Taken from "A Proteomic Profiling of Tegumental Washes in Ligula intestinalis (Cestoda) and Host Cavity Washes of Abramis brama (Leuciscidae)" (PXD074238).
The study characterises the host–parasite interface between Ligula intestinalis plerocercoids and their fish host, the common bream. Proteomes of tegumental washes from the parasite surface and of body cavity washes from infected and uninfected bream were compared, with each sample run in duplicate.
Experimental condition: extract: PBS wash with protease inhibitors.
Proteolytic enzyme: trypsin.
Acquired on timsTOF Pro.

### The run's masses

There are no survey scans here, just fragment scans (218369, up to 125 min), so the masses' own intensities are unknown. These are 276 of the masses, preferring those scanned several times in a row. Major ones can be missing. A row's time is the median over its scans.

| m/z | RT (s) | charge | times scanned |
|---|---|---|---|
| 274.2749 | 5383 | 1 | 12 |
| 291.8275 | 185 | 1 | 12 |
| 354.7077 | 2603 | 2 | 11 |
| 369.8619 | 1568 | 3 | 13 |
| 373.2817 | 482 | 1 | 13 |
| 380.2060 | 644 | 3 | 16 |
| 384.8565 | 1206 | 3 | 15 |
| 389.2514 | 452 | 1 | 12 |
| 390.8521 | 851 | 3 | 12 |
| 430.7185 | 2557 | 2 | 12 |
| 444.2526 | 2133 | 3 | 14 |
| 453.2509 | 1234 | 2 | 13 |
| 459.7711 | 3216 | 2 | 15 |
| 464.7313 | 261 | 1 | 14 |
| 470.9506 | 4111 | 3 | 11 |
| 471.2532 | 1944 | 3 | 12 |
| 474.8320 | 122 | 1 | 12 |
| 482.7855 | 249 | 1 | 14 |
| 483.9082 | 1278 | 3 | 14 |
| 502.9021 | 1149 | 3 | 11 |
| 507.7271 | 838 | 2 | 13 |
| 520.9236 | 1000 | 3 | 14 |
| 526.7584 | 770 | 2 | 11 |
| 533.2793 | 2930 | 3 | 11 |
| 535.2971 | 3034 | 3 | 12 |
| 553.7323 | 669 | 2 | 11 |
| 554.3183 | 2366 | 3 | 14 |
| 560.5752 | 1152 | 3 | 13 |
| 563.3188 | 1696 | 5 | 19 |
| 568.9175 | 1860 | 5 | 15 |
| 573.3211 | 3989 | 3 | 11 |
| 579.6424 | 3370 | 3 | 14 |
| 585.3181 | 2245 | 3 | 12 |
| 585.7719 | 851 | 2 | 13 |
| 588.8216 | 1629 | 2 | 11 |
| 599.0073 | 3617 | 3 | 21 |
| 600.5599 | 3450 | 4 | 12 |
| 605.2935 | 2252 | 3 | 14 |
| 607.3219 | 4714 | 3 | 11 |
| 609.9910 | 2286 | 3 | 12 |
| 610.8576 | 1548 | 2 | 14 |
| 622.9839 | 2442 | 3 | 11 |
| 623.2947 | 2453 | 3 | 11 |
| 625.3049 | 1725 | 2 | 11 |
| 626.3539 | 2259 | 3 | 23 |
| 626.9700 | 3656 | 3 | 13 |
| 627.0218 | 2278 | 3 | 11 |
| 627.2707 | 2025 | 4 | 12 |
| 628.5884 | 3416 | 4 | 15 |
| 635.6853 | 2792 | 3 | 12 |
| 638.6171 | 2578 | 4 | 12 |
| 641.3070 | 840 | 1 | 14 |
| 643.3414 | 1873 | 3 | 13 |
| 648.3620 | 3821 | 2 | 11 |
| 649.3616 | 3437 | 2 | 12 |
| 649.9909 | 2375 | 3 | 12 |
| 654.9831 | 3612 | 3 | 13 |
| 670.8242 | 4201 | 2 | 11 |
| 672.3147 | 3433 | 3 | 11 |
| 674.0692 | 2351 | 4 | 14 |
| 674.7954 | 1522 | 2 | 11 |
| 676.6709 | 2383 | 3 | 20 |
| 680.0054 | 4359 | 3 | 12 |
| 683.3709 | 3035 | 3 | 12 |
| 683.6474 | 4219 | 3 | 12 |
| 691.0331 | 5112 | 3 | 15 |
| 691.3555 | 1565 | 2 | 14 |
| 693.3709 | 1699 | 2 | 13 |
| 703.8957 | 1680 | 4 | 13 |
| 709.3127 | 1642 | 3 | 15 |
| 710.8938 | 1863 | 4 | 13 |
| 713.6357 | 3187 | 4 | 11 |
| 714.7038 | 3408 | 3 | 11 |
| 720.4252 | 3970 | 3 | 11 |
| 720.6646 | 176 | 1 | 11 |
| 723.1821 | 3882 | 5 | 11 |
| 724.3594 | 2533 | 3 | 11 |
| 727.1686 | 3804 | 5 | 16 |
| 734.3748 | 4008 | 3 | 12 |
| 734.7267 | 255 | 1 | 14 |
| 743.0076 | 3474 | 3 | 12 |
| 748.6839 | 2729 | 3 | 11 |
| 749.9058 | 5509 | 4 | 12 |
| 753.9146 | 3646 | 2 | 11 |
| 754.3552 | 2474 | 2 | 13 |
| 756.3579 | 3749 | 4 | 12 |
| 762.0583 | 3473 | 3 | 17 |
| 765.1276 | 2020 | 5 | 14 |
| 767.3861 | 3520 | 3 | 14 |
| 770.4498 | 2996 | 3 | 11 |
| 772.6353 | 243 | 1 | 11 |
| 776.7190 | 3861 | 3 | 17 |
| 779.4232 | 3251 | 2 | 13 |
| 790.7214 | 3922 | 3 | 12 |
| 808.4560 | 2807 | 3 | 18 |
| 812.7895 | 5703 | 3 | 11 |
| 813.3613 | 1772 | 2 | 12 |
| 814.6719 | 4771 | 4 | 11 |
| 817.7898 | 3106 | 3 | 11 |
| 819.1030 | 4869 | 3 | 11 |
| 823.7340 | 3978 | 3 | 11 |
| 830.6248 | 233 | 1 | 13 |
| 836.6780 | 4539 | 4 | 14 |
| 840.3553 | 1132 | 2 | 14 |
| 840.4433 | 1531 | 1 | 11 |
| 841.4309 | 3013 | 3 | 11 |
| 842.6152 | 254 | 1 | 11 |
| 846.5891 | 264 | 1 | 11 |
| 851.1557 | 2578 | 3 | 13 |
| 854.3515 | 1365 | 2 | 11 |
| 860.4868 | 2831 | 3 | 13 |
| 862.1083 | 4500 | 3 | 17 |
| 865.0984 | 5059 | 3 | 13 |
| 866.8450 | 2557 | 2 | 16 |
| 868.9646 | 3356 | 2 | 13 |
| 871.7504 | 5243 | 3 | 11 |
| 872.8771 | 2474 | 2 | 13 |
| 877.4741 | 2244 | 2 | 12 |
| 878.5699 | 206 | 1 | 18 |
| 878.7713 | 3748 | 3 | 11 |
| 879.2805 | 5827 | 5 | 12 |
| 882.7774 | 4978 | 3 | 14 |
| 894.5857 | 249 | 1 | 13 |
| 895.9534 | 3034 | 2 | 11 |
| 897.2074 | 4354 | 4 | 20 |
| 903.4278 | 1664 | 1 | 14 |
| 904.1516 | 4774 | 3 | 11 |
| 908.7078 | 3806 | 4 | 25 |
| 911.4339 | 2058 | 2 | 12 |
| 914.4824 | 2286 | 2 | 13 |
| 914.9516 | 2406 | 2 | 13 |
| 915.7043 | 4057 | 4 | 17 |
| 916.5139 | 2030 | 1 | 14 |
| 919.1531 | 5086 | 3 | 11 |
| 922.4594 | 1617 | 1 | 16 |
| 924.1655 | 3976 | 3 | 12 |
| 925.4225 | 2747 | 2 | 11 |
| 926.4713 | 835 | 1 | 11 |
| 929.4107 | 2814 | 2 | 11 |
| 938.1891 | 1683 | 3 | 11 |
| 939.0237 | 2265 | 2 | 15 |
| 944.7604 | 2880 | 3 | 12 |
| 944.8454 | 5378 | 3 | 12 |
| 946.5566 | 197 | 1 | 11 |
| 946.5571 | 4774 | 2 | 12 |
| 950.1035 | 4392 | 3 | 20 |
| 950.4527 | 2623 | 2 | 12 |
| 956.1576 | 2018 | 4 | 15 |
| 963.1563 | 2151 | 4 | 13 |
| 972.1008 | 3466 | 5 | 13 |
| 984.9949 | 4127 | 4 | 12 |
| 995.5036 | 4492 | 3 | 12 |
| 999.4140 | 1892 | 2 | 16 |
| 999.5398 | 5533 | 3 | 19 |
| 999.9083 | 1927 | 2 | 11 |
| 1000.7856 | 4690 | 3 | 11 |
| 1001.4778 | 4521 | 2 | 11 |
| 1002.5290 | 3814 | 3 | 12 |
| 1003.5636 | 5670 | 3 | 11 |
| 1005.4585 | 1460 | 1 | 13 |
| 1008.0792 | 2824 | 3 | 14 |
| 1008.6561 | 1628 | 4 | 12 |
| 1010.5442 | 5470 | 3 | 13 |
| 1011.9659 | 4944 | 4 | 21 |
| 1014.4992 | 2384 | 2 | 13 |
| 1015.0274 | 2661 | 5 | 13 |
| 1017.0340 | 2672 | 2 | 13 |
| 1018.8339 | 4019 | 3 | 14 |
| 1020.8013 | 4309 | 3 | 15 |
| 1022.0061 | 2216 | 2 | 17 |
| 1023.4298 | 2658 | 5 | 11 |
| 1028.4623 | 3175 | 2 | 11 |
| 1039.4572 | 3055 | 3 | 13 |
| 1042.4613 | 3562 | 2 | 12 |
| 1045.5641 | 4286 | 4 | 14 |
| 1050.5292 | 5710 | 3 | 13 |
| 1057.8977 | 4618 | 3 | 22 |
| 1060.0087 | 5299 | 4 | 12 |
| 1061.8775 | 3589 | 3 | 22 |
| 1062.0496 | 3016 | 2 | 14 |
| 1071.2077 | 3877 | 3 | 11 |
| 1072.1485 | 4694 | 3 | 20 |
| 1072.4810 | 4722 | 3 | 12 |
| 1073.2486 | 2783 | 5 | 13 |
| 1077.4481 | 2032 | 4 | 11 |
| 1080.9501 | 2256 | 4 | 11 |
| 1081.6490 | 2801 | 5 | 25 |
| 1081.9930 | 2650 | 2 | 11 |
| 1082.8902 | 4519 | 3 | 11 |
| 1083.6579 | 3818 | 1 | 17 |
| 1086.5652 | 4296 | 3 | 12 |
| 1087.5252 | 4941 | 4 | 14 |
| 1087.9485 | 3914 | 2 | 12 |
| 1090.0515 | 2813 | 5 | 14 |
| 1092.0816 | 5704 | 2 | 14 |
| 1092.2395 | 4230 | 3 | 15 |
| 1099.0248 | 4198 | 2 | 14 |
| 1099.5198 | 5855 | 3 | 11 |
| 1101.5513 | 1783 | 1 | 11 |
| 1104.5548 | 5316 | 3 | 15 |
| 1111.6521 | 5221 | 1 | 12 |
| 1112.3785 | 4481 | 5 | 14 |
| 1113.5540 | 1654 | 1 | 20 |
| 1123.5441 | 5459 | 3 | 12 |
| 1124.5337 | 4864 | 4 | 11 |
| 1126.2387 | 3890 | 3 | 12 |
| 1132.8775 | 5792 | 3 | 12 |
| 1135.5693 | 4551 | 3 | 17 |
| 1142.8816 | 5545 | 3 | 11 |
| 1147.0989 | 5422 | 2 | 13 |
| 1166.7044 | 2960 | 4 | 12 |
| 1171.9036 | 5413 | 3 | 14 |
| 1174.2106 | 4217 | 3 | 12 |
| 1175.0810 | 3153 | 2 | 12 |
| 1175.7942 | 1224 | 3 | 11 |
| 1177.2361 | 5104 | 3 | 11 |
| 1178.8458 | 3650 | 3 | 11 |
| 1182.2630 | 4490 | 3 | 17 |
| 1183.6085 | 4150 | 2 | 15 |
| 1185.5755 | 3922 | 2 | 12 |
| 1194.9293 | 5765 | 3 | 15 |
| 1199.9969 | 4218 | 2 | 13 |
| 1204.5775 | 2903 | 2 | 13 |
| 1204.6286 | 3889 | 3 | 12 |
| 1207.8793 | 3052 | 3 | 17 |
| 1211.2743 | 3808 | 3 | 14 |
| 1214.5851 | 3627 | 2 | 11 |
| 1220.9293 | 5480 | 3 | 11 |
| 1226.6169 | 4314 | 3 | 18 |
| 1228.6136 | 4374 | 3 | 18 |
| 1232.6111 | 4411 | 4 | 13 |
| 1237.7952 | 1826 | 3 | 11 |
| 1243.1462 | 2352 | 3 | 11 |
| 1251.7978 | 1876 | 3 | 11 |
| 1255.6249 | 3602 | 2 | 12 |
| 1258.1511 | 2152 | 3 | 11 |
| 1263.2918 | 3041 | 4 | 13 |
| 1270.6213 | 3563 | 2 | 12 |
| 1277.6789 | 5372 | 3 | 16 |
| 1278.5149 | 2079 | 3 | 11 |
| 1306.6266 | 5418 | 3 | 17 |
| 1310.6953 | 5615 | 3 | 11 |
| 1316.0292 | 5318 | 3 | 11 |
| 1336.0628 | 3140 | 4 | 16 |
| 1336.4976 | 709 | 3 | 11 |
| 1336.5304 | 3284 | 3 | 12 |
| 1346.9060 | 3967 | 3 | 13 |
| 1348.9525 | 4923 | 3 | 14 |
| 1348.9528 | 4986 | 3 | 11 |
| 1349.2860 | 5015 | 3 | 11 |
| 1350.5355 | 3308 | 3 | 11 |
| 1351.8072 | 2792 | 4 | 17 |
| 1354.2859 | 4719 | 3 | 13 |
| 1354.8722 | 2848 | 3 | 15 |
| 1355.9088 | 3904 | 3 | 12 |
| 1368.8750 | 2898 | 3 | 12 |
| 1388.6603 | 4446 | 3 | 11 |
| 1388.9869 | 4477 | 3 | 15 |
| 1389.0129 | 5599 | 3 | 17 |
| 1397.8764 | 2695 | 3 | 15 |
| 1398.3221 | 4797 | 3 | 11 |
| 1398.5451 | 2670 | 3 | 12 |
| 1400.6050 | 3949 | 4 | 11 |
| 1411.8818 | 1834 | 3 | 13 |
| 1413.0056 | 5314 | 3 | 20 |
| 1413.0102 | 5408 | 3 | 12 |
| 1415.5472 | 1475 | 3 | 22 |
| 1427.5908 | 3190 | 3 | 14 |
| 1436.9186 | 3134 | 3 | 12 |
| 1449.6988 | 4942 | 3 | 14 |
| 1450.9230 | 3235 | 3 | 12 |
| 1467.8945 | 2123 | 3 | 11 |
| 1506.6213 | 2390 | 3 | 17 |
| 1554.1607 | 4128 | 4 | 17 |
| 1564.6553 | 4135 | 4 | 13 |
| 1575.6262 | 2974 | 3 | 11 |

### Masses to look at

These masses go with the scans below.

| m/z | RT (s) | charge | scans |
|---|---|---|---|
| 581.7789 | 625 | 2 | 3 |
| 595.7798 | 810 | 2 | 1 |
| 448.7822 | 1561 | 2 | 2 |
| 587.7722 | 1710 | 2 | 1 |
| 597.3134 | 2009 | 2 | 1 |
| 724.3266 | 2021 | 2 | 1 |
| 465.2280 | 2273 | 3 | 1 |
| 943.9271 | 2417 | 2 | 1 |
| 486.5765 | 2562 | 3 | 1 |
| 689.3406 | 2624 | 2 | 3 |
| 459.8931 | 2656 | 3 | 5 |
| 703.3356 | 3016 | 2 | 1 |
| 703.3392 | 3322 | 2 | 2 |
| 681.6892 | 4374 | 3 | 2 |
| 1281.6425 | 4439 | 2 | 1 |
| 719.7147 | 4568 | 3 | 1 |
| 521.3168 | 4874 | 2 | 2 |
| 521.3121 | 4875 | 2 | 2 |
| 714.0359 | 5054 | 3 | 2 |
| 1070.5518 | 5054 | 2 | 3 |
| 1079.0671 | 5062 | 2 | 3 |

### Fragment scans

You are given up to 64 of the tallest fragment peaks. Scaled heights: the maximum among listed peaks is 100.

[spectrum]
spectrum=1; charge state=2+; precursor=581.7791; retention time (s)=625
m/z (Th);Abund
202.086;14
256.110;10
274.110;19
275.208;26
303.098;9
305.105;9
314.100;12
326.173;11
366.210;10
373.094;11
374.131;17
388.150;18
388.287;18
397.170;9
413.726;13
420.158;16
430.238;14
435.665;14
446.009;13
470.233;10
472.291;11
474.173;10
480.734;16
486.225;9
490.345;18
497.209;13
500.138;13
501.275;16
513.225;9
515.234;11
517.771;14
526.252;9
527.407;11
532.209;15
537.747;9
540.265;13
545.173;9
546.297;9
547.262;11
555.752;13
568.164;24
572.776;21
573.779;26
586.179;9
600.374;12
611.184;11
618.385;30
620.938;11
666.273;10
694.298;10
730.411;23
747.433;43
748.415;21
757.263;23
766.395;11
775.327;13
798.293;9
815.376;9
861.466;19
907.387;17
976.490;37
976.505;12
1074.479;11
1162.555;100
Interpreted peaks: 275.208 -> y(2)+ +KK, 388.287 -> y(3)+ +I, 618.385 -> y(5)+ +ET, 747.433 -> y(6)+ +E, 861.466 -> y(7)+ +N, 976.490 -> y(8)+ +D, 600.374 -> y(5)-H2O+, 730.411 -> y(6)-NH3+, 1074.479 -> y(9)-NH3+, 537.747 -> y(9)-NH3++, 757.263 -> b(7)-H2O+, 572.776 -> p-H2O++, 1162.555 -> p+
Candidate peptides:
1. ADDNEETIKK, 0.99

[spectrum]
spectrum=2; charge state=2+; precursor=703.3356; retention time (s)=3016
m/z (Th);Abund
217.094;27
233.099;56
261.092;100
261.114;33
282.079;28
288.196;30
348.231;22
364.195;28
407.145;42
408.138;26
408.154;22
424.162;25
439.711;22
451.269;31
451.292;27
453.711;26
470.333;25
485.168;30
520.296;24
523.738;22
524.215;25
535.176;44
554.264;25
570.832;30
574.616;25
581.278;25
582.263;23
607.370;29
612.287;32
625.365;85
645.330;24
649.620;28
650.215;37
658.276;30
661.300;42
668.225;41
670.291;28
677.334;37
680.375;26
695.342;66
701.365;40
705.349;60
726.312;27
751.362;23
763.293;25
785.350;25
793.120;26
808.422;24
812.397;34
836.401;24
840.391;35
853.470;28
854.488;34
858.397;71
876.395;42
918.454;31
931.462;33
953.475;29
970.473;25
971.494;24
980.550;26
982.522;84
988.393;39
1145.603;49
Interpreted peaks: 288.196 -> y(2)+ +IK(fo), 625.365 -> y(5)+ +HSL, 853.470 -> y(7)+ +DI, 982.522 -> y(8)+ +E, 1145.603 -> y(9)+ +Y, 261.092 -> b(2)+ +EM, 424.162 -> b(3)+ +Y, 668.225 -> b(5)+ +ED, 607.370 -> y(5)-H2O+, 535.176 -> b(4)-H2O+, 650.215 -> b(5)-H2O+, 763.293 -> b(6)-H2O+, 233.099 -> a(2)+, 451.269 -> internal IHSL
Candidate peptides:
1. EMYEDIHSLIK(fo), 0.75
2. EMYEDIHS(fo)LIK, 0.10
The doubt is over which residue is modified.

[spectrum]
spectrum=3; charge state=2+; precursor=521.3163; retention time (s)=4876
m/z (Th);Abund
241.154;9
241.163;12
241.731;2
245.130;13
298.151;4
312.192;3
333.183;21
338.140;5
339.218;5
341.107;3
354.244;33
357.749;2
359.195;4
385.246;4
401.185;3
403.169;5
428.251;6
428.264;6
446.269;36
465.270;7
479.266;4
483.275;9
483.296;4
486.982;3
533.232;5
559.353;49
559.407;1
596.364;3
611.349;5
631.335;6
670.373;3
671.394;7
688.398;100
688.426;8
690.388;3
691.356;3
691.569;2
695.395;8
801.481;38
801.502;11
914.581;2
Interpreted peaks: 333.183 -> y(3)+ +ASR, 446.269 -> y(4)+ +L, 559.353 -> y(5)+ +I, 688.398 -> y(6)+ +E, 801.481 -> y(7)+ +I, 914.581 -> y(8)+ +L, 241.154 -> b(2)+ +(fo)-VL, 354.244 -> b(3)+ +I, 483.275 -> b(4)+ +E, 596.364 -> b(5)+ +I, 428.264 -> y(4)-H2O+, 465.270 -> b(4)-H2O+, 385.246 -> internal ILAS
Candidate peptides:
1. (fo)-VLIEILASR, 0.45
2. (fo)-VIIEILASR, 0.45
The sequence fits with Ile and with Leu.

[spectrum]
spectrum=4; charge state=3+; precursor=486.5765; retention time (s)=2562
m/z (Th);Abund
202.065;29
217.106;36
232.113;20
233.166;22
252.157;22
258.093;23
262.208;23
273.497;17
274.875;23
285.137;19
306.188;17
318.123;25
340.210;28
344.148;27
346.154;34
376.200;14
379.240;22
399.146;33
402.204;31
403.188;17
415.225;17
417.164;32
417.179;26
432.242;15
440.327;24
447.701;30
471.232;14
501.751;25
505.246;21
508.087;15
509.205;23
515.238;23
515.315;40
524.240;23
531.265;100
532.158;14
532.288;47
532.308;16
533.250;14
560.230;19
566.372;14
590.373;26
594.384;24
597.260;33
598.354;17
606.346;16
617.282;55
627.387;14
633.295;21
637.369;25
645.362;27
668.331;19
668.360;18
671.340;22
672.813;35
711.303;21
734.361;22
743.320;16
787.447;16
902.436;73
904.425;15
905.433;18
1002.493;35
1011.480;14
Interpreted peaks: none made
Candidate peptides: unidentified

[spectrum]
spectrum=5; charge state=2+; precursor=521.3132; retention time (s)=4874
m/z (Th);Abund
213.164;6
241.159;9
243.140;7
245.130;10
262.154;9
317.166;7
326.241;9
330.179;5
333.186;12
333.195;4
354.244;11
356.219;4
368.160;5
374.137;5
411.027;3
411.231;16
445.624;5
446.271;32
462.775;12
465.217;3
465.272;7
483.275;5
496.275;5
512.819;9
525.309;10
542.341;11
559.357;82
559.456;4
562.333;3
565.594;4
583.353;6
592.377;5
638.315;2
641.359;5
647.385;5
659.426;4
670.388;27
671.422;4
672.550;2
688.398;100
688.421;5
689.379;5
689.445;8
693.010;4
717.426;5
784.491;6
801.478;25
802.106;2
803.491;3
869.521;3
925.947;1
Interpreted peaks: 262.154 -> y(2)+ +SR, 333.186 -> y(3)+ +A, 446.271 -> y(4)+ +L, 559.357 -> y(5)+ +I, 688.398 -> y(6)+ +E, 801.478 -> y(7)+ +I, 241.159 -> b(2)+ +(fo)-VL, 354.244 -> b(3)+ +I, 483.275 -> b(4)+ +E, 542.341 -> y(5)-NH3+, 670.388 -> y(6)-H2O+, 465.272 -> b(4)-H2O+, 213.164 -> a(2)+, 326.241 -> a(3)+, 356.219 -> internal LIE
Candidate peptides:
1. (fo)-VLIEILASR, 0.45
2. (fo)-VIIEILASR, 0.45
The sequence fits with Ile and with Leu.

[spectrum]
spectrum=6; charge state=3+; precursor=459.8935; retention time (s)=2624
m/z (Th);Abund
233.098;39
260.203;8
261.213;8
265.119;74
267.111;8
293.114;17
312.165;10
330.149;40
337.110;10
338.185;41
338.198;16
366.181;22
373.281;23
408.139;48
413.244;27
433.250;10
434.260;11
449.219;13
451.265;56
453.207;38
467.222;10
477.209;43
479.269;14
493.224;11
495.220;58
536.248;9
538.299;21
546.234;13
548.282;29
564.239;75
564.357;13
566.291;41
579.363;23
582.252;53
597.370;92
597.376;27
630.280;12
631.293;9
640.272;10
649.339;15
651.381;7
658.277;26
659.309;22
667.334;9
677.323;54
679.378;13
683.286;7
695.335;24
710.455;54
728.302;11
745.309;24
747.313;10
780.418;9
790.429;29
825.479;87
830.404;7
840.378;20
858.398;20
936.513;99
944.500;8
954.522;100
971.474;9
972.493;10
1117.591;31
Interpreted peaks: 373.281 -> y(3)+ +LIK, 597.370 -> y(5)+ +HS, 710.455 -> y(6)+ +I, 825.479 -> y(7)+ +D, 413.244 -> y(7)++, 954.522 -> y(8)+ +E, 1117.591 -> y(9)+ +Y, 579.363 -> y(5)-H2O+, 936.513 -> y(8)-H2O+, 233.098 -> a(2)+, 408.139 -> internal YED, 451.265 -> internal IHSL, 453.207 -> internal DIHS, 495.220 -> internal EDIH
Candidate peptides:
1. EMYEDIHSLIK, 0.99

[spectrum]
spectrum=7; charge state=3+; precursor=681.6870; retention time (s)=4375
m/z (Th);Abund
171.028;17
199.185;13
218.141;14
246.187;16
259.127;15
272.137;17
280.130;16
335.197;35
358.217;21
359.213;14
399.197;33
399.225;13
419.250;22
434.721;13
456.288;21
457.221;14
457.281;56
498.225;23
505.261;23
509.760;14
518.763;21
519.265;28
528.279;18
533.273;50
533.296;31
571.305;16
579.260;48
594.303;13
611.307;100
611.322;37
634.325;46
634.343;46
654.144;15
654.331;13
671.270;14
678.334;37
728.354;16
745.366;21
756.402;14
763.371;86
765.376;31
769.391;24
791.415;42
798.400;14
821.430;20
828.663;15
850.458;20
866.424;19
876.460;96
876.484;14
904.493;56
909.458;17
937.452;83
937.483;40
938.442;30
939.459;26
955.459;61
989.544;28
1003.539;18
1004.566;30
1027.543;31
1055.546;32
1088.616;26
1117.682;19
Interpreted peaks: 533.273 -> y(4)+, 634.325 -> y(5)+ +T, 763.371 -> y(6)+ +E, 876.460 -> y(7)+ +L, 989.544 -> y(8)+ +L, 1088.616 -> y(9)+ +V, 272.137 -> b(2)+ +RD, 498.225 -> b(4)+ +PE, 611.322 -> b(5)+ +L, 399.197 -> b(6)++ +W, 434.721 -> b(7)++ +A, 955.459 -> b(8)+ +S, 745.366 -> y(6)-H2O+, 937.452 -> b(8)-H2O+, 938.442 -> b(8)-NH3+, 518.763 -> b(9)-H2O++, 519.265 -> b(9)-NH3++
Candidate peptides:
1. RDPELWASVLLETNPFR, 0.99

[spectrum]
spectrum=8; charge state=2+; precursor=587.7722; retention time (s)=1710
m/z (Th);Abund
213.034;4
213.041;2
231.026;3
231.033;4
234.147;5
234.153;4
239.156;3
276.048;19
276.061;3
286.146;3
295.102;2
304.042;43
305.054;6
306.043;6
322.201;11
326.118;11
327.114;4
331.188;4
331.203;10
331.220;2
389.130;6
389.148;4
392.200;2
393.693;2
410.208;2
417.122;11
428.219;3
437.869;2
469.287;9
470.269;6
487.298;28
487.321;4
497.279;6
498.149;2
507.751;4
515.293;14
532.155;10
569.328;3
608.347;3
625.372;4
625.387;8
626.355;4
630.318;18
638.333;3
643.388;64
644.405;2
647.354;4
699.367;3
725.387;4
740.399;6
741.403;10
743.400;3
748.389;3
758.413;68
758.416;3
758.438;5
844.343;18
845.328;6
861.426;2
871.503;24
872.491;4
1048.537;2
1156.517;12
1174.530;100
Interpreted peaks: 234.147 -> y(2)+ +SK, 331.203 -> y(3)+ +P, 487.298 -> y(4)+ +R, 643.388 -> y(6)+ +GV, 322.201 -> y(6)++, 758.416 -> y(7)+ +D, 871.503 -> y(8)+ +L, 304.042 -> b(2)+ +C(pyrocam)C(cam), 417.122 -> b(3)+ +L, 532.155 -> b(4)+ +D, 844.343 -> b(7)+ +GVR, 469.287 -> y(4)-H2O+, 470.269 -> y(4)-NH3+, 625.372 -> y(6)-H2O+, 626.355 -> y(6)-NH3+, 740.399 -> y(7)-H2O+, 741.403 -> y(7)-NH3+, 507.751 -> y(9)-NH3++, 276.048 -> a(2)+, 389.130 -> a(3)+, 1174.530 -> p+, 389.148 -> internal C(cam)LD
Candidate peptides:
1. C(pyrocam)C(cam)LDGVRPSK, 0.90

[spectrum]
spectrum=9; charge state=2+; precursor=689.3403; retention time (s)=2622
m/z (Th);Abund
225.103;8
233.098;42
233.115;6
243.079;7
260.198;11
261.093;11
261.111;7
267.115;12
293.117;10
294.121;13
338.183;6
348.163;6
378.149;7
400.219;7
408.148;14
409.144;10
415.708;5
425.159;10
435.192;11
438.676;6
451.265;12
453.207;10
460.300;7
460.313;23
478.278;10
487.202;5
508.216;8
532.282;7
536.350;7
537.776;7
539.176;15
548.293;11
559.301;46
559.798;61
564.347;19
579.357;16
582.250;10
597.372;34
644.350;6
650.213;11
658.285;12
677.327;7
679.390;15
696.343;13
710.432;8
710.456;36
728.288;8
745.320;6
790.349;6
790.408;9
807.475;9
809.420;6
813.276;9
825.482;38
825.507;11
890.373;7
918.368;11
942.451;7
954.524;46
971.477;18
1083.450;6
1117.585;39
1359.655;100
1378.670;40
Same neutral mass as scan 6, in a different charge state and at about the same time. The peaks in common include that scan's y(5)+, y(6)+, y(7)+, y(8)+ and y(9)+.
Interpreted peaks: 260.198 -> y(2)+ +IK, 460.313 -> y(4)+ +SL, 597.372 -> y(5)+ +H, 710.456 -> y(6)+ +I, 825.482 -> y(7)+ +D, 954.524 -> y(8)+ +E, 1117.585 -> y(9)+ +Y, 559.301 -> y(9)++, 261.093 -> b(2)+ +EM, 918.368 -> b(7)+, 579.357 -> y(5)-H2O+, 807.475 -> y(7)-H2O+, 243.079 -> b(2)-H2O+, 650.213 -> b(5)-H2O+, 233.098 -> a(2)+, 890.373 -> a(7)+, 338.183 -> internal IHS, 451.265 -> internal IHSL, 453.207 -> internal DIHS, 559.798 -> y(9)++ iso1
Candidate peptides:
1. EMYEDIHSLIK, 0.99

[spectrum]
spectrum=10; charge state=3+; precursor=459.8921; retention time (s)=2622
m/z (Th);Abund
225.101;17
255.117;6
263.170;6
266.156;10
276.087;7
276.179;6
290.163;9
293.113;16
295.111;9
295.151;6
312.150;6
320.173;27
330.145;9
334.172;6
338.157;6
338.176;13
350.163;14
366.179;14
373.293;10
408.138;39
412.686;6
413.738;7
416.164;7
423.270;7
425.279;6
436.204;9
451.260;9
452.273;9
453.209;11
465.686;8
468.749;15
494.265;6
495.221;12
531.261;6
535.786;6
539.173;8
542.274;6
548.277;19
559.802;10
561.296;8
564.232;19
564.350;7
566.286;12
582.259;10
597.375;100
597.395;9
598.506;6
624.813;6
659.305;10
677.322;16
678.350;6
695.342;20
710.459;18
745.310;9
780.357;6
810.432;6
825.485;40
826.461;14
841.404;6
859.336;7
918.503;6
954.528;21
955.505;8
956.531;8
Same precursor as scan 6 and at about the same time. Shared peaks include that scan's y(5)+, y(6)+, y(7)+ and y(8)+.
Interpreted peaks: 597.375 -> y(5)+, 710.459 -> y(6)+ +I, 825.485 -> y(7)+ +D, 954.528 -> y(8)+ +E, 366.179 -> internal DIH, 408.138 -> internal YED, 453.209 -> internal DIHS, 495.221 -> internal EDIH
Candidate peptides:
1. EMYEDIHSLIK, 0.99

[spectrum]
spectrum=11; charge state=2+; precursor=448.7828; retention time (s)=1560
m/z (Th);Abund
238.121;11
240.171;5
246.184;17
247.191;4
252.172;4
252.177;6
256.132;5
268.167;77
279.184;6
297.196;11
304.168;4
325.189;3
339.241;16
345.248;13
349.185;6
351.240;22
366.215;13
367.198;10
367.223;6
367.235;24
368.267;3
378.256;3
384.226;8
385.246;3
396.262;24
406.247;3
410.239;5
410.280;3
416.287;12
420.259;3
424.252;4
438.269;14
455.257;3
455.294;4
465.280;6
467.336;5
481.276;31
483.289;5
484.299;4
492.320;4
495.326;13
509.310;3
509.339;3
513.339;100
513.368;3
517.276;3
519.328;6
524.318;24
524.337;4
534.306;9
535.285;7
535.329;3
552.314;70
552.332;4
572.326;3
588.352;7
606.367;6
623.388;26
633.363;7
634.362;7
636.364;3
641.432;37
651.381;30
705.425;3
Interpreted peaks: 246.184 -> y(2)+ +VK, 345.248 -> y(3)+ +V, 416.287 -> y(4)+ +A, 513.339 -> y(5)+ +P, 641.432 -> y(6)+ +K, 256.132 -> b(2)+ +(fo)-NL, 384.226 -> b(3)+ +K, 481.276 -> b(4)+ +P, 552.314 -> b(5)+ +A, 651.381 -> b(6)+ +V, 238.121 -> b(2)-H2O+, 366.215 -> b(3)-H2O+, 367.198 -> b(3)-NH3+, 534.306 -> b(5)-H2O+, 535.285 -> b(5)-NH3+, 633.363 -> b(6)-H2O+, 634.362 -> b(6)-NH3+, 524.318 -> a(5)+, 623.388 -> a(6)+, 268.167 -> internal PAV, 339.241 -> internal LKP, 367.235 -> internal PAVV, 396.262 -> internal KPAV
Candidate peptides:
1. (fo)-NLKPAVVK, 0.90

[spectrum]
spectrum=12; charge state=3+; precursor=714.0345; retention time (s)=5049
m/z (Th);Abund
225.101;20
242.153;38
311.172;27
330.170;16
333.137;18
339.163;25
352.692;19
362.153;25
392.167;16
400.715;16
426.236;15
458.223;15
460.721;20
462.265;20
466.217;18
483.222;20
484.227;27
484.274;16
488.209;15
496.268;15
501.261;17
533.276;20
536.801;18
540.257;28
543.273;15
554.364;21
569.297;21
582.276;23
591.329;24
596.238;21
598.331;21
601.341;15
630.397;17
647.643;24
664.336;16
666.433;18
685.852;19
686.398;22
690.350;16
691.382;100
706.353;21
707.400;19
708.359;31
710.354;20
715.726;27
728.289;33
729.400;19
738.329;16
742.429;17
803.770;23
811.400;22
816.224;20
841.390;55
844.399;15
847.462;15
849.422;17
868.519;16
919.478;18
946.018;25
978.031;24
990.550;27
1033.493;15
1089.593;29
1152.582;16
Interpreted peaks: 462.265 -> y(4)+, 691.382 -> y(6)+ +TQ, 919.478 -> y(8)+ +DL, 1089.593 -> y(10)+ +VA, 339.163 -> b(4)+, 483.222 -> b(6)+ +GS, 728.289 -> b(8)+ +MN, 841.390 -> b(9)+ +I, 978.031 -> y(19)-NH3++, 596.238 -> b(7)-H2O+, 1033.493 -> b(11)-H2O+, 311.172 -> a(4)+, 708.359 -> p-NH3+++, 458.223 -> internal DLTQ
Candidate peptides:
1. (pyro)-QGGLGSMNIPLVADLTQSISR, 0.90

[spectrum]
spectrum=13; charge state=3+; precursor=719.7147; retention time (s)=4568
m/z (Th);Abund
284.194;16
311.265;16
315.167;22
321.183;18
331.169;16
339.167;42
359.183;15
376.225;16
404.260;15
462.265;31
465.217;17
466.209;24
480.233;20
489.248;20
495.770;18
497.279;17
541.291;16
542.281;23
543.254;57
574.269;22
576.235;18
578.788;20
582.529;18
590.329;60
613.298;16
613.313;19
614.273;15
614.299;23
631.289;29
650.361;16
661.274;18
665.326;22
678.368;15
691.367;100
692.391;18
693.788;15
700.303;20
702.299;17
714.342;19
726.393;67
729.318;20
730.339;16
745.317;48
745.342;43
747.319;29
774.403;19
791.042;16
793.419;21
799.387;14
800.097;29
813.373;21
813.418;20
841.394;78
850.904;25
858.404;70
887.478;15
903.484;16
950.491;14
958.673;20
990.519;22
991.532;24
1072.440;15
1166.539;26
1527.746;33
Against scan 12, this peptide measures about 17.04 Da heavier. The peaks in common include scan 12's y(4)+ and y(6)+. Shifted by that mass: scan 12's b(8)+ to 745.342.
Interpreted peaks: 462.265 -> y(4)+, 590.329 -> y(5)+ +Q, 691.367 -> y(6)+ +T, 990.519 -> y(9)+ +ADL, 495.770 -> y(9)++, 650.361 -> y(12)++ +PLV, 631.289 -> b(7)+, 745.342 -> b(8)+ +N, 858.404 -> b(9)+ +I, 339.167 -> b(4)-NH3+, 841.394 -> b(9)-NH3+, 284.194 -> internal LVA, 315.167 -> internal GLGS
Candidate peptides:
1. QGGLGSMNIPLVADLTQSISR, 0.90

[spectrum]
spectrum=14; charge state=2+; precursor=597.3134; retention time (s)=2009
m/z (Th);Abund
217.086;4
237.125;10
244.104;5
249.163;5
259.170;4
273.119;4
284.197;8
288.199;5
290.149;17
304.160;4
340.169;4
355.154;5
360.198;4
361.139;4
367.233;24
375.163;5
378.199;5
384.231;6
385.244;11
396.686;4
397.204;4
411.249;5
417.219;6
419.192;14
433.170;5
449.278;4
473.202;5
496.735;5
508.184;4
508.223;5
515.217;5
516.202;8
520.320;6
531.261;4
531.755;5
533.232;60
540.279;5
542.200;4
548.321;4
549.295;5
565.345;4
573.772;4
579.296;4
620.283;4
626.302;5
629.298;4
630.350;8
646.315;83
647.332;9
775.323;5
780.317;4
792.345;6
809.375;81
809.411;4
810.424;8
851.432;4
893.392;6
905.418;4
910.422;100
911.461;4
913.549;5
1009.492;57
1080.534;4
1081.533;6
Interpreted peaks: 290.149 -> y(2)+ +DR, 419.192 -> y(3)+ +E, 533.232 -> y(4)+ +N, 646.315 -> y(5)+ +I, 809.375 -> y(6)+ +Y, 910.422 -> y(7)+ +T, 1009.492 -> y(8)+ +V, 1080.534 -> y(9)+ +A, 284.197 -> b(3)+ +LAV, 385.244 -> b(4)+ +T, 273.119 -> y(2)-NH3+, 515.217 -> y(4)-H2O+, 516.202 -> y(4)-NH3+, 629.298 -> y(5)-NH3+, 792.345 -> y(6)-NH3+, 396.686 -> y(6)-NH3++, 893.392 -> y(7)-NH3+, 496.735 -> y(8)-NH3++, 367.233 -> b(4)-H2O+
Candidate peptides:
1. LAVTYINEDR, 0.99

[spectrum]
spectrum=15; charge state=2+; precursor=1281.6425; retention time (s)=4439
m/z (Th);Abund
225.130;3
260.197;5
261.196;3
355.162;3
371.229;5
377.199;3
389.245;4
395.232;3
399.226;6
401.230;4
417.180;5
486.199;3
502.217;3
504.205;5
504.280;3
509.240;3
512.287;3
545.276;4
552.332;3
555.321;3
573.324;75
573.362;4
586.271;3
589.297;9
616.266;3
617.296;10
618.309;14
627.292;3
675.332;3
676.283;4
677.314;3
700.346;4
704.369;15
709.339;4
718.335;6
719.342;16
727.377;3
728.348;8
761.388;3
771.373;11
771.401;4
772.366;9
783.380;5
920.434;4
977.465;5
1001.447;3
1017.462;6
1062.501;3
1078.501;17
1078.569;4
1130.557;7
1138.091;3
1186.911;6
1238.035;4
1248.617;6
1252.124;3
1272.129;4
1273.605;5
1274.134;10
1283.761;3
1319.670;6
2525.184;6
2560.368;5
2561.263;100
Interpreted peaks: 260.197 -> y(2)+ +LK, 389.245 -> y(3)+ +E, 573.324 -> y(5)+ +PS, 704.369 -> y(6)+ +M, 920.434 -> y(8)+ +SE, 977.465 -> y(9)+ +G, 1078.501 -> y(10)+ +T, 1248.617 -> y(12)+ +GL, 1319.670 -> y(13)+ +A, 1138.091 -> y(22)++, 504.205 -> b(5)+, 617.296 -> b(6)+ +L, 718.335 -> b(7)+ +T, 1017.462 -> b(10)+ +ANN, 1130.557 -> b(11)+ +L, 371.229 -> y(3)-H2O+, 555.321 -> y(5)-H2O+, 486.199 -> b(5)-H2O+, 700.346 -> b(7)-H2O+, 771.373 -> b(8)-H2O+
Candidate peptides:
1. GVMSELTANNLLAGLTGSEMPSELK, 0.98

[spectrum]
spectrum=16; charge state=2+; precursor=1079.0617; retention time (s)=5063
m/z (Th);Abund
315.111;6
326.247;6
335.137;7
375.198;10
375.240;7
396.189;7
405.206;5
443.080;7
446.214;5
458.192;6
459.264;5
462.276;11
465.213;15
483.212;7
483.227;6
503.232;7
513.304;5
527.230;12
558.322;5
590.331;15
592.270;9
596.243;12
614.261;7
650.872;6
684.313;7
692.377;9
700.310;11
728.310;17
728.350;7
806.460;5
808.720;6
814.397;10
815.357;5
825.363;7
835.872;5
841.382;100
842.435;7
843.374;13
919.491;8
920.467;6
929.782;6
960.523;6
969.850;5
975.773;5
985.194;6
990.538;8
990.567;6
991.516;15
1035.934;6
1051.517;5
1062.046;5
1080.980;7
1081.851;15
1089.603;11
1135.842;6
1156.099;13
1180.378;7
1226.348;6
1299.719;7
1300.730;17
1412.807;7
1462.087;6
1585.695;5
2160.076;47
Same neutral mass as scan 13, at another charge, but 8 min later. Recurring here: scan 13's y(4)+, y(5)+ and y(9)+.
Interpreted peaks: 375.240 -> y(3)+ +ISR, 462.276 -> y(4)+ +S, 590.331 -> y(5)+ +Q, 919.491 -> y(8)+ +DLT, 990.538 -> y(9)+ +A, 1089.603 -> y(10)+ +V, 1299.719 -> y(12)+ +PL, 1412.807 -> y(13)+ +I, 396.189 -> b(5)-NH3+, 483.227 -> b(6)-NH3+, 614.261 -> b(7)-NH3+, 728.310 -> b(8)-NH3+, 841.382 -> b(9)-NH3+, 1051.517 -> b(11)-NH3+, 446.214 -> internal SMNI
Candidate peptides:
1. QGGLGSMNIPLVADLTQSISR, 0.90

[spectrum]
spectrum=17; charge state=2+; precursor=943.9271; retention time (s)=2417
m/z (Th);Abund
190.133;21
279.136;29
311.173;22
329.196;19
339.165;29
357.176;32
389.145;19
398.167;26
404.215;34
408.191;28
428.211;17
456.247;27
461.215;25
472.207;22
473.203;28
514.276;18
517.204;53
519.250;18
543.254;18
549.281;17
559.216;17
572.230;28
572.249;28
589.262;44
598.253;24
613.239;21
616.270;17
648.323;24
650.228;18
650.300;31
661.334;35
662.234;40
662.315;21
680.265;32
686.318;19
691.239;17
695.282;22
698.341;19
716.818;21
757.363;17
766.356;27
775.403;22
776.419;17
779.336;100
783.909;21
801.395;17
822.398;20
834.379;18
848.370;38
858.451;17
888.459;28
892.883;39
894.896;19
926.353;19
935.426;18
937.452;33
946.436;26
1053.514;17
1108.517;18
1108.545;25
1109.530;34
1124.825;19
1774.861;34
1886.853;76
Interpreted peaks: 404.215 -> y(3)+ +EQK, 888.459 -> y(7)+, 1108.517 -> y(9)+ +GY, 822.398 -> y(13)++, 357.176 -> b(3)+ +ENL, 517.204 -> b(4)+ +C(cam), 680.265 -> b(5)+ +Y, 779.336 -> b(6)+ +V, 757.363 -> y(6)-NH3+, 339.165 -> b(3)-H2O+, 935.426 -> p-NH3++, 1886.853 -> p+
Candidate peptides:
1. ENLC(cam)YVGYNIEQEQK, 0.90

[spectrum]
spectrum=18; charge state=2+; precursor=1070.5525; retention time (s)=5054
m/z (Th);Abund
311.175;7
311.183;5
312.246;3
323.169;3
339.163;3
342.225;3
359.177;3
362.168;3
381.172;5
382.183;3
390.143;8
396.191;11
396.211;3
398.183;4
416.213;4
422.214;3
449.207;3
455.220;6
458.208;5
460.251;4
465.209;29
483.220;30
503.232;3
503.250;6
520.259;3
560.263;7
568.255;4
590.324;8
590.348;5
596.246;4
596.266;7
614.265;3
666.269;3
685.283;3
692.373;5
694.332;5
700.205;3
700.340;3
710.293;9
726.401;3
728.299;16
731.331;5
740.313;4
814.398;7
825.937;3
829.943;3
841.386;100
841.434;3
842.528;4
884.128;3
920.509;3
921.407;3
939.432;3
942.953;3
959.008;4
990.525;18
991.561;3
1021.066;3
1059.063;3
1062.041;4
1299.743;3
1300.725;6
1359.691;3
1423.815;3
The same neutral mass as scan 12, at another charge and at about the same time. Recurring here: scan 12's b(4)+, b(6)+, b(8)+ and b(9)+.
Interpreted peaks: 590.324 -> y(5)+, 990.525 -> y(9)+, 1299.743 -> y(12)+ +PLV, 339.163 -> b(4)+, 396.191 -> b(5)+ +G, 483.220 -> b(6)+ +S, 614.265 -> b(7)+ +M, 728.299 -> b(8)+ +N, 841.386 -> b(9)+ +I, 465.209 -> b(6)-H2O+, 596.246 -> b(7)-H2O+, 710.293 -> b(8)-H2O+, 921.407 -> b(10)-NH3+, 1062.041 -> p-NH3++, 359.177 -> internal MNI, 390.143 -> internal GSMN, 416.213 -> internal QSIS
Candidate peptides:
1. (pyro)-QGGLGSMNIPLVADLTQSISR, 0.90

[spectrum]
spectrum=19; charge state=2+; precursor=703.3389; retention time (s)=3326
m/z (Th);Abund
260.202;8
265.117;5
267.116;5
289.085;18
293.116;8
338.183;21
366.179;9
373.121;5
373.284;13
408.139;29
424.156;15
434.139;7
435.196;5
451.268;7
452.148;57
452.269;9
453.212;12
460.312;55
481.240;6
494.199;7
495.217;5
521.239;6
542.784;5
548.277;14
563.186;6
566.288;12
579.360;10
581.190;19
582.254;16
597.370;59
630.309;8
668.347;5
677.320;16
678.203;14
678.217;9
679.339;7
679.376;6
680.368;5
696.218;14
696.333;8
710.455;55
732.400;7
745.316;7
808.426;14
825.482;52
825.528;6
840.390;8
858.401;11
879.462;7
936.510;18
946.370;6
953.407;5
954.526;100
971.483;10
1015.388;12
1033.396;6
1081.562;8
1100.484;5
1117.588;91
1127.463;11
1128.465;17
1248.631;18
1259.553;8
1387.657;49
Against scan 9, the neutral mass is about 28.00 Da heavier. The peaks in common include that scan's y(4)+, y(5)+, y(6)+, y(7)+, y(8)+ and y(9)+. Shifted by that mass: that scan's b(2)+ to 289.085, b(7)+ to 946.370.
Interpreted peaks: 373.284 -> y(3)+ +LIK, 460.312 -> y(4)+ +S, 597.370 -> y(5)+ +H, 710.455 -> y(6)+ +I, 825.482 -> y(7)+ +D, 954.526 -> y(8)+ +E, 1117.588 -> y(9)+ +Y, 1248.631 -> y(10)+ +M, 289.085 -> b(2)+ +(fo)-EM, 452.148 -> b(3)+ +Y, 581.190 -> b(4)+ +E, 696.218 -> b(5)+ +D, 946.370 -> b(7)+ +IH, 1033.396 -> b(8)+ +S, 1259.553 -> b(10)+ +LI, 579.360 -> y(5)-H2O+, 936.510 -> y(8)-H2O+, 434.139 -> b(3)-H2O+, 563.186 -> b(4)-H2O+, 678.203 -> b(5)-H2O+, 1015.388 -> b(8)-H2O+, 1128.465 -> b(9)-H2O+, 424.156 -> a(3)+, 265.117 -> internal YE-CO, 293.116 -> internal YE, 338.183 -> internal IHS, 366.179 -> internal DIH, 408.139 -> internal YED, 451.268 -> internal IHSL, 453.212 -> internal DIHS, 495.217 -> internal EDIH
Candidate peptides:
1. (fo)-EMYEDIHSLIK, 0.90

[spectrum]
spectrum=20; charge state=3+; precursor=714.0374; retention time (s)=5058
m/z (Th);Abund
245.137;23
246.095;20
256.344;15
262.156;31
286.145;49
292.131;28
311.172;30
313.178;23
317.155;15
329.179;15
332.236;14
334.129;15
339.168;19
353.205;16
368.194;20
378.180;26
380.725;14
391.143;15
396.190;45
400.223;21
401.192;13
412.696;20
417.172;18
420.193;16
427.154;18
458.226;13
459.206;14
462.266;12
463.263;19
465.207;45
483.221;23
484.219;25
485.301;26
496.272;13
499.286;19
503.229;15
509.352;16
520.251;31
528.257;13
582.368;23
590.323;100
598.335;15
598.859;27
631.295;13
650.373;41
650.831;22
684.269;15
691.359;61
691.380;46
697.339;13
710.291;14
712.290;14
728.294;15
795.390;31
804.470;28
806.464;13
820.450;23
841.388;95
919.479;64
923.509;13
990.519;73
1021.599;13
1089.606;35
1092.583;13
The same neutral mass as scan 18, in a different charge state and at about the same time. The peaks in common include that scan's b(4)+, b(5)+, b(6)+, b(8)+, b(9)+, y(5)+ and y(9)+.
Interpreted peaks: 262.156 -> y(2)+ +SR, 462.266 -> y(4)+ +SI, 590.323 -> y(5)+ +Q, 691.380 -> y(6)+ +T, 804.470 -> y(7)+ +L, 919.479 -> y(8)+ +D, 990.519 -> y(9)+ +A, 1089.606 -> y(10)+ +V, 650.373 -> y(12)++ +PL, 339.168 -> b(4)+, 396.190 -> b(5)+ +G, 483.221 -> b(6)+ +S, 728.294 -> b(8)+ +MN, 841.388 -> b(9)+ +I, 820.450 -> y(15)-H2O++, 378.180 -> b(5)-H2O+, 465.207 -> b(6)-H2O+, 710.291 -> b(8)-H2O+, 311.172 -> a(4)+, 368.194 -> a(5)+, 458.226 -> internal DLTQ
Candidate peptides:
1. (pyro)-QGGLGSMNIPLVADLTQSISR, 0.99

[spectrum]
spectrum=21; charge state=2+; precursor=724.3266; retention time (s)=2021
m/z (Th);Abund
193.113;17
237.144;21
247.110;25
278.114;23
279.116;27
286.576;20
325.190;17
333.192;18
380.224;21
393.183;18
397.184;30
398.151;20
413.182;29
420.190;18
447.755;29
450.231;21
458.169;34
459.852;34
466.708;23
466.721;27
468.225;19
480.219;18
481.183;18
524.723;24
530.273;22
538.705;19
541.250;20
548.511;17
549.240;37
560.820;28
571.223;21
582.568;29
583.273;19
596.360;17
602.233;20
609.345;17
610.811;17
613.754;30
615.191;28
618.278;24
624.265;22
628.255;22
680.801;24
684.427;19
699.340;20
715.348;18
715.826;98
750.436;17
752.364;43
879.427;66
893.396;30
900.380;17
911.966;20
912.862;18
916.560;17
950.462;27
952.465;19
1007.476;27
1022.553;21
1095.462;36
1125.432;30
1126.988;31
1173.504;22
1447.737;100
Interpreted peaks: 393.183 -> y(3)+ +MDK, 480.219 -> y(4)+ +S, 879.427 -> y(9)+, 950.462 -> y(10)+ +A, 1007.476 -> y(11)+ +G, 278.114 -> b(3)+ +GYG, 466.721 -> y(10)-H2O++, 715.826 -> p-NH3++
Candidate peptides:
1. GYGYGAGAGTLSMDK, 0.90

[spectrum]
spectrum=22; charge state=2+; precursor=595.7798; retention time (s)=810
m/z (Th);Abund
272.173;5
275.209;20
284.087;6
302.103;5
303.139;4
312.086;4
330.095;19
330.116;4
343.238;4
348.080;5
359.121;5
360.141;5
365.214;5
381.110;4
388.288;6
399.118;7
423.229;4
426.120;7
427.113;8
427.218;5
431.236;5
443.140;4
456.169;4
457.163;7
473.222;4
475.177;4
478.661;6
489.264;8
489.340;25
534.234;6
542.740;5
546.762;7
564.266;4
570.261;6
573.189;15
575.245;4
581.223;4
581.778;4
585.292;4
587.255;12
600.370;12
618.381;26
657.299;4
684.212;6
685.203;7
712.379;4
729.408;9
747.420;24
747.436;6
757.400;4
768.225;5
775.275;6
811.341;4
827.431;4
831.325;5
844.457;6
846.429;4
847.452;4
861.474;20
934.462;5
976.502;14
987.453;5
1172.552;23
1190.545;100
Relative to scan 1, this peptide measures about 28.00 Da heavier. Shared peaks include that scan's y(2)+, y(3)+, y(5)+, y(6)+, y(7)+ and y(8)+.
Interpreted peaks: 275.209 -> y(2)+ +KK, 388.288 -> y(3)+ +I, 489.340 -> y(4)+ +T, 618.381 -> y(5)+ +E, 747.420 -> y(6)+ +E, 861.474 -> y(7)+ +N, 431.236 -> y(7)++, 976.502 -> y(8)+ +D, 330.095 -> b(3)+ +(fo)-ADD, 573.189 -> b(5)+ +NE, 600.370 -> y(5)-H2O+, 729.408 -> y(6)-H2O+, 365.214 -> y(6)-H2O++, 844.457 -> y(7)-NH3+, 312.086 -> b(3)-H2O+, 426.120 -> b(4)-H2O+, 427.113 -> b(4)-NH3+, 684.212 -> b(6)-H2O+, 685.203 -> b(6)-NH3+, 302.103 -> a(3)+, 359.121 -> internal DNE, 360.141 -> internal EET, 473.222 -> internal EETI
Candidate peptides:
1. (fo)-ADDNEETIKK, 0.90

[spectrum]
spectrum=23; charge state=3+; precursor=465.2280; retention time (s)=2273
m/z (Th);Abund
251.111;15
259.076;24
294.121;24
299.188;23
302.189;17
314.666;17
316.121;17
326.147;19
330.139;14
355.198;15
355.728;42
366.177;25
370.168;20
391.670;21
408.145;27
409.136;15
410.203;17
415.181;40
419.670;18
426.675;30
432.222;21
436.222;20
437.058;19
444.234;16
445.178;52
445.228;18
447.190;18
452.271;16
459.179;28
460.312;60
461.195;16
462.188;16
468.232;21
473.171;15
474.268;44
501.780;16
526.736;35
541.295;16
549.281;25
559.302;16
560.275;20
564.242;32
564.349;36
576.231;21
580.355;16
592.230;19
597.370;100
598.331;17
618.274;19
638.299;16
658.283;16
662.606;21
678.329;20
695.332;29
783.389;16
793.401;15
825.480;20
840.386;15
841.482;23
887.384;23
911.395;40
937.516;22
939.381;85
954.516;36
Compared with scan 9, this peptide measures about 16.00 Da heavier. Recurring here: that scan's y(4)+, y(5)+, y(7)+, y(8)+ and y(9)++.
Interpreted peaks: 460.312 -> y(4)+, 597.370 -> y(5)+ +H, 299.188 -> y(5)++, 355.728 -> y(6)++ +I, 825.480 -> y(7)+ +D, 954.516 -> y(8)+ +E, 559.302 -> y(9)++ +Y, 259.076 -> b(2)-H2O+, 366.177 -> internal DIH
Candidate peptides:
1. EM(ox)YEDIHSLIK, 0.99

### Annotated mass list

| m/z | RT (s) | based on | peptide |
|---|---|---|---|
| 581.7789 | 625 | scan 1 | ADDNEETIKK |
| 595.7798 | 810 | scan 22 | (fo)-ADDNEETIKK |
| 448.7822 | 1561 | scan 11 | (fo)-NLKPAVVK |
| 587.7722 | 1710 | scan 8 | C(pyrocam)C(cam)LDGVRPSK |
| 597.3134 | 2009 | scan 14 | LAVTYINEDR |
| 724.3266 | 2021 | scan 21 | GYGYGAGAGTLSMDK |
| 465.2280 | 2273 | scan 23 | EM(ox)YEDIHSLIK |
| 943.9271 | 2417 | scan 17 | ENLC(cam)YVGYNIEQEQK |
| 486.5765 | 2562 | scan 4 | no label |
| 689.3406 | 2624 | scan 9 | EMYEDIHSLIK |
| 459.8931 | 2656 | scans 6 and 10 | EMYEDIHSLIK |
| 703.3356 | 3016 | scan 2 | EMYEDIHSLIK(fo) (site uncertain) |
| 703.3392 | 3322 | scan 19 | (fo)-EMYEDIHSLIK |
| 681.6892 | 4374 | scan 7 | RDPELWASVLLETNPFR |
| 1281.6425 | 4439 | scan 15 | GVMSELTANNLLAGLTGSEMPSELK |
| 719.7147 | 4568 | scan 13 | QGGLGSMNIPLVADLTQSISR |
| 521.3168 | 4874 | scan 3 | (fo)-VLIEILASR (I or L uncertain) |
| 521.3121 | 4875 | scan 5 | (fo)-VLIEILASR (I or L uncertain) |
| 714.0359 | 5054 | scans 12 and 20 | (pyro)-QGGLGSMNIPLVADLTQSISR |
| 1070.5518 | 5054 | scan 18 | (pyro)-QGGLGSMNIPLVADLTQSISR |
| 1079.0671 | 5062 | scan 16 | QGGLGSMNIPLVADLTQSISR |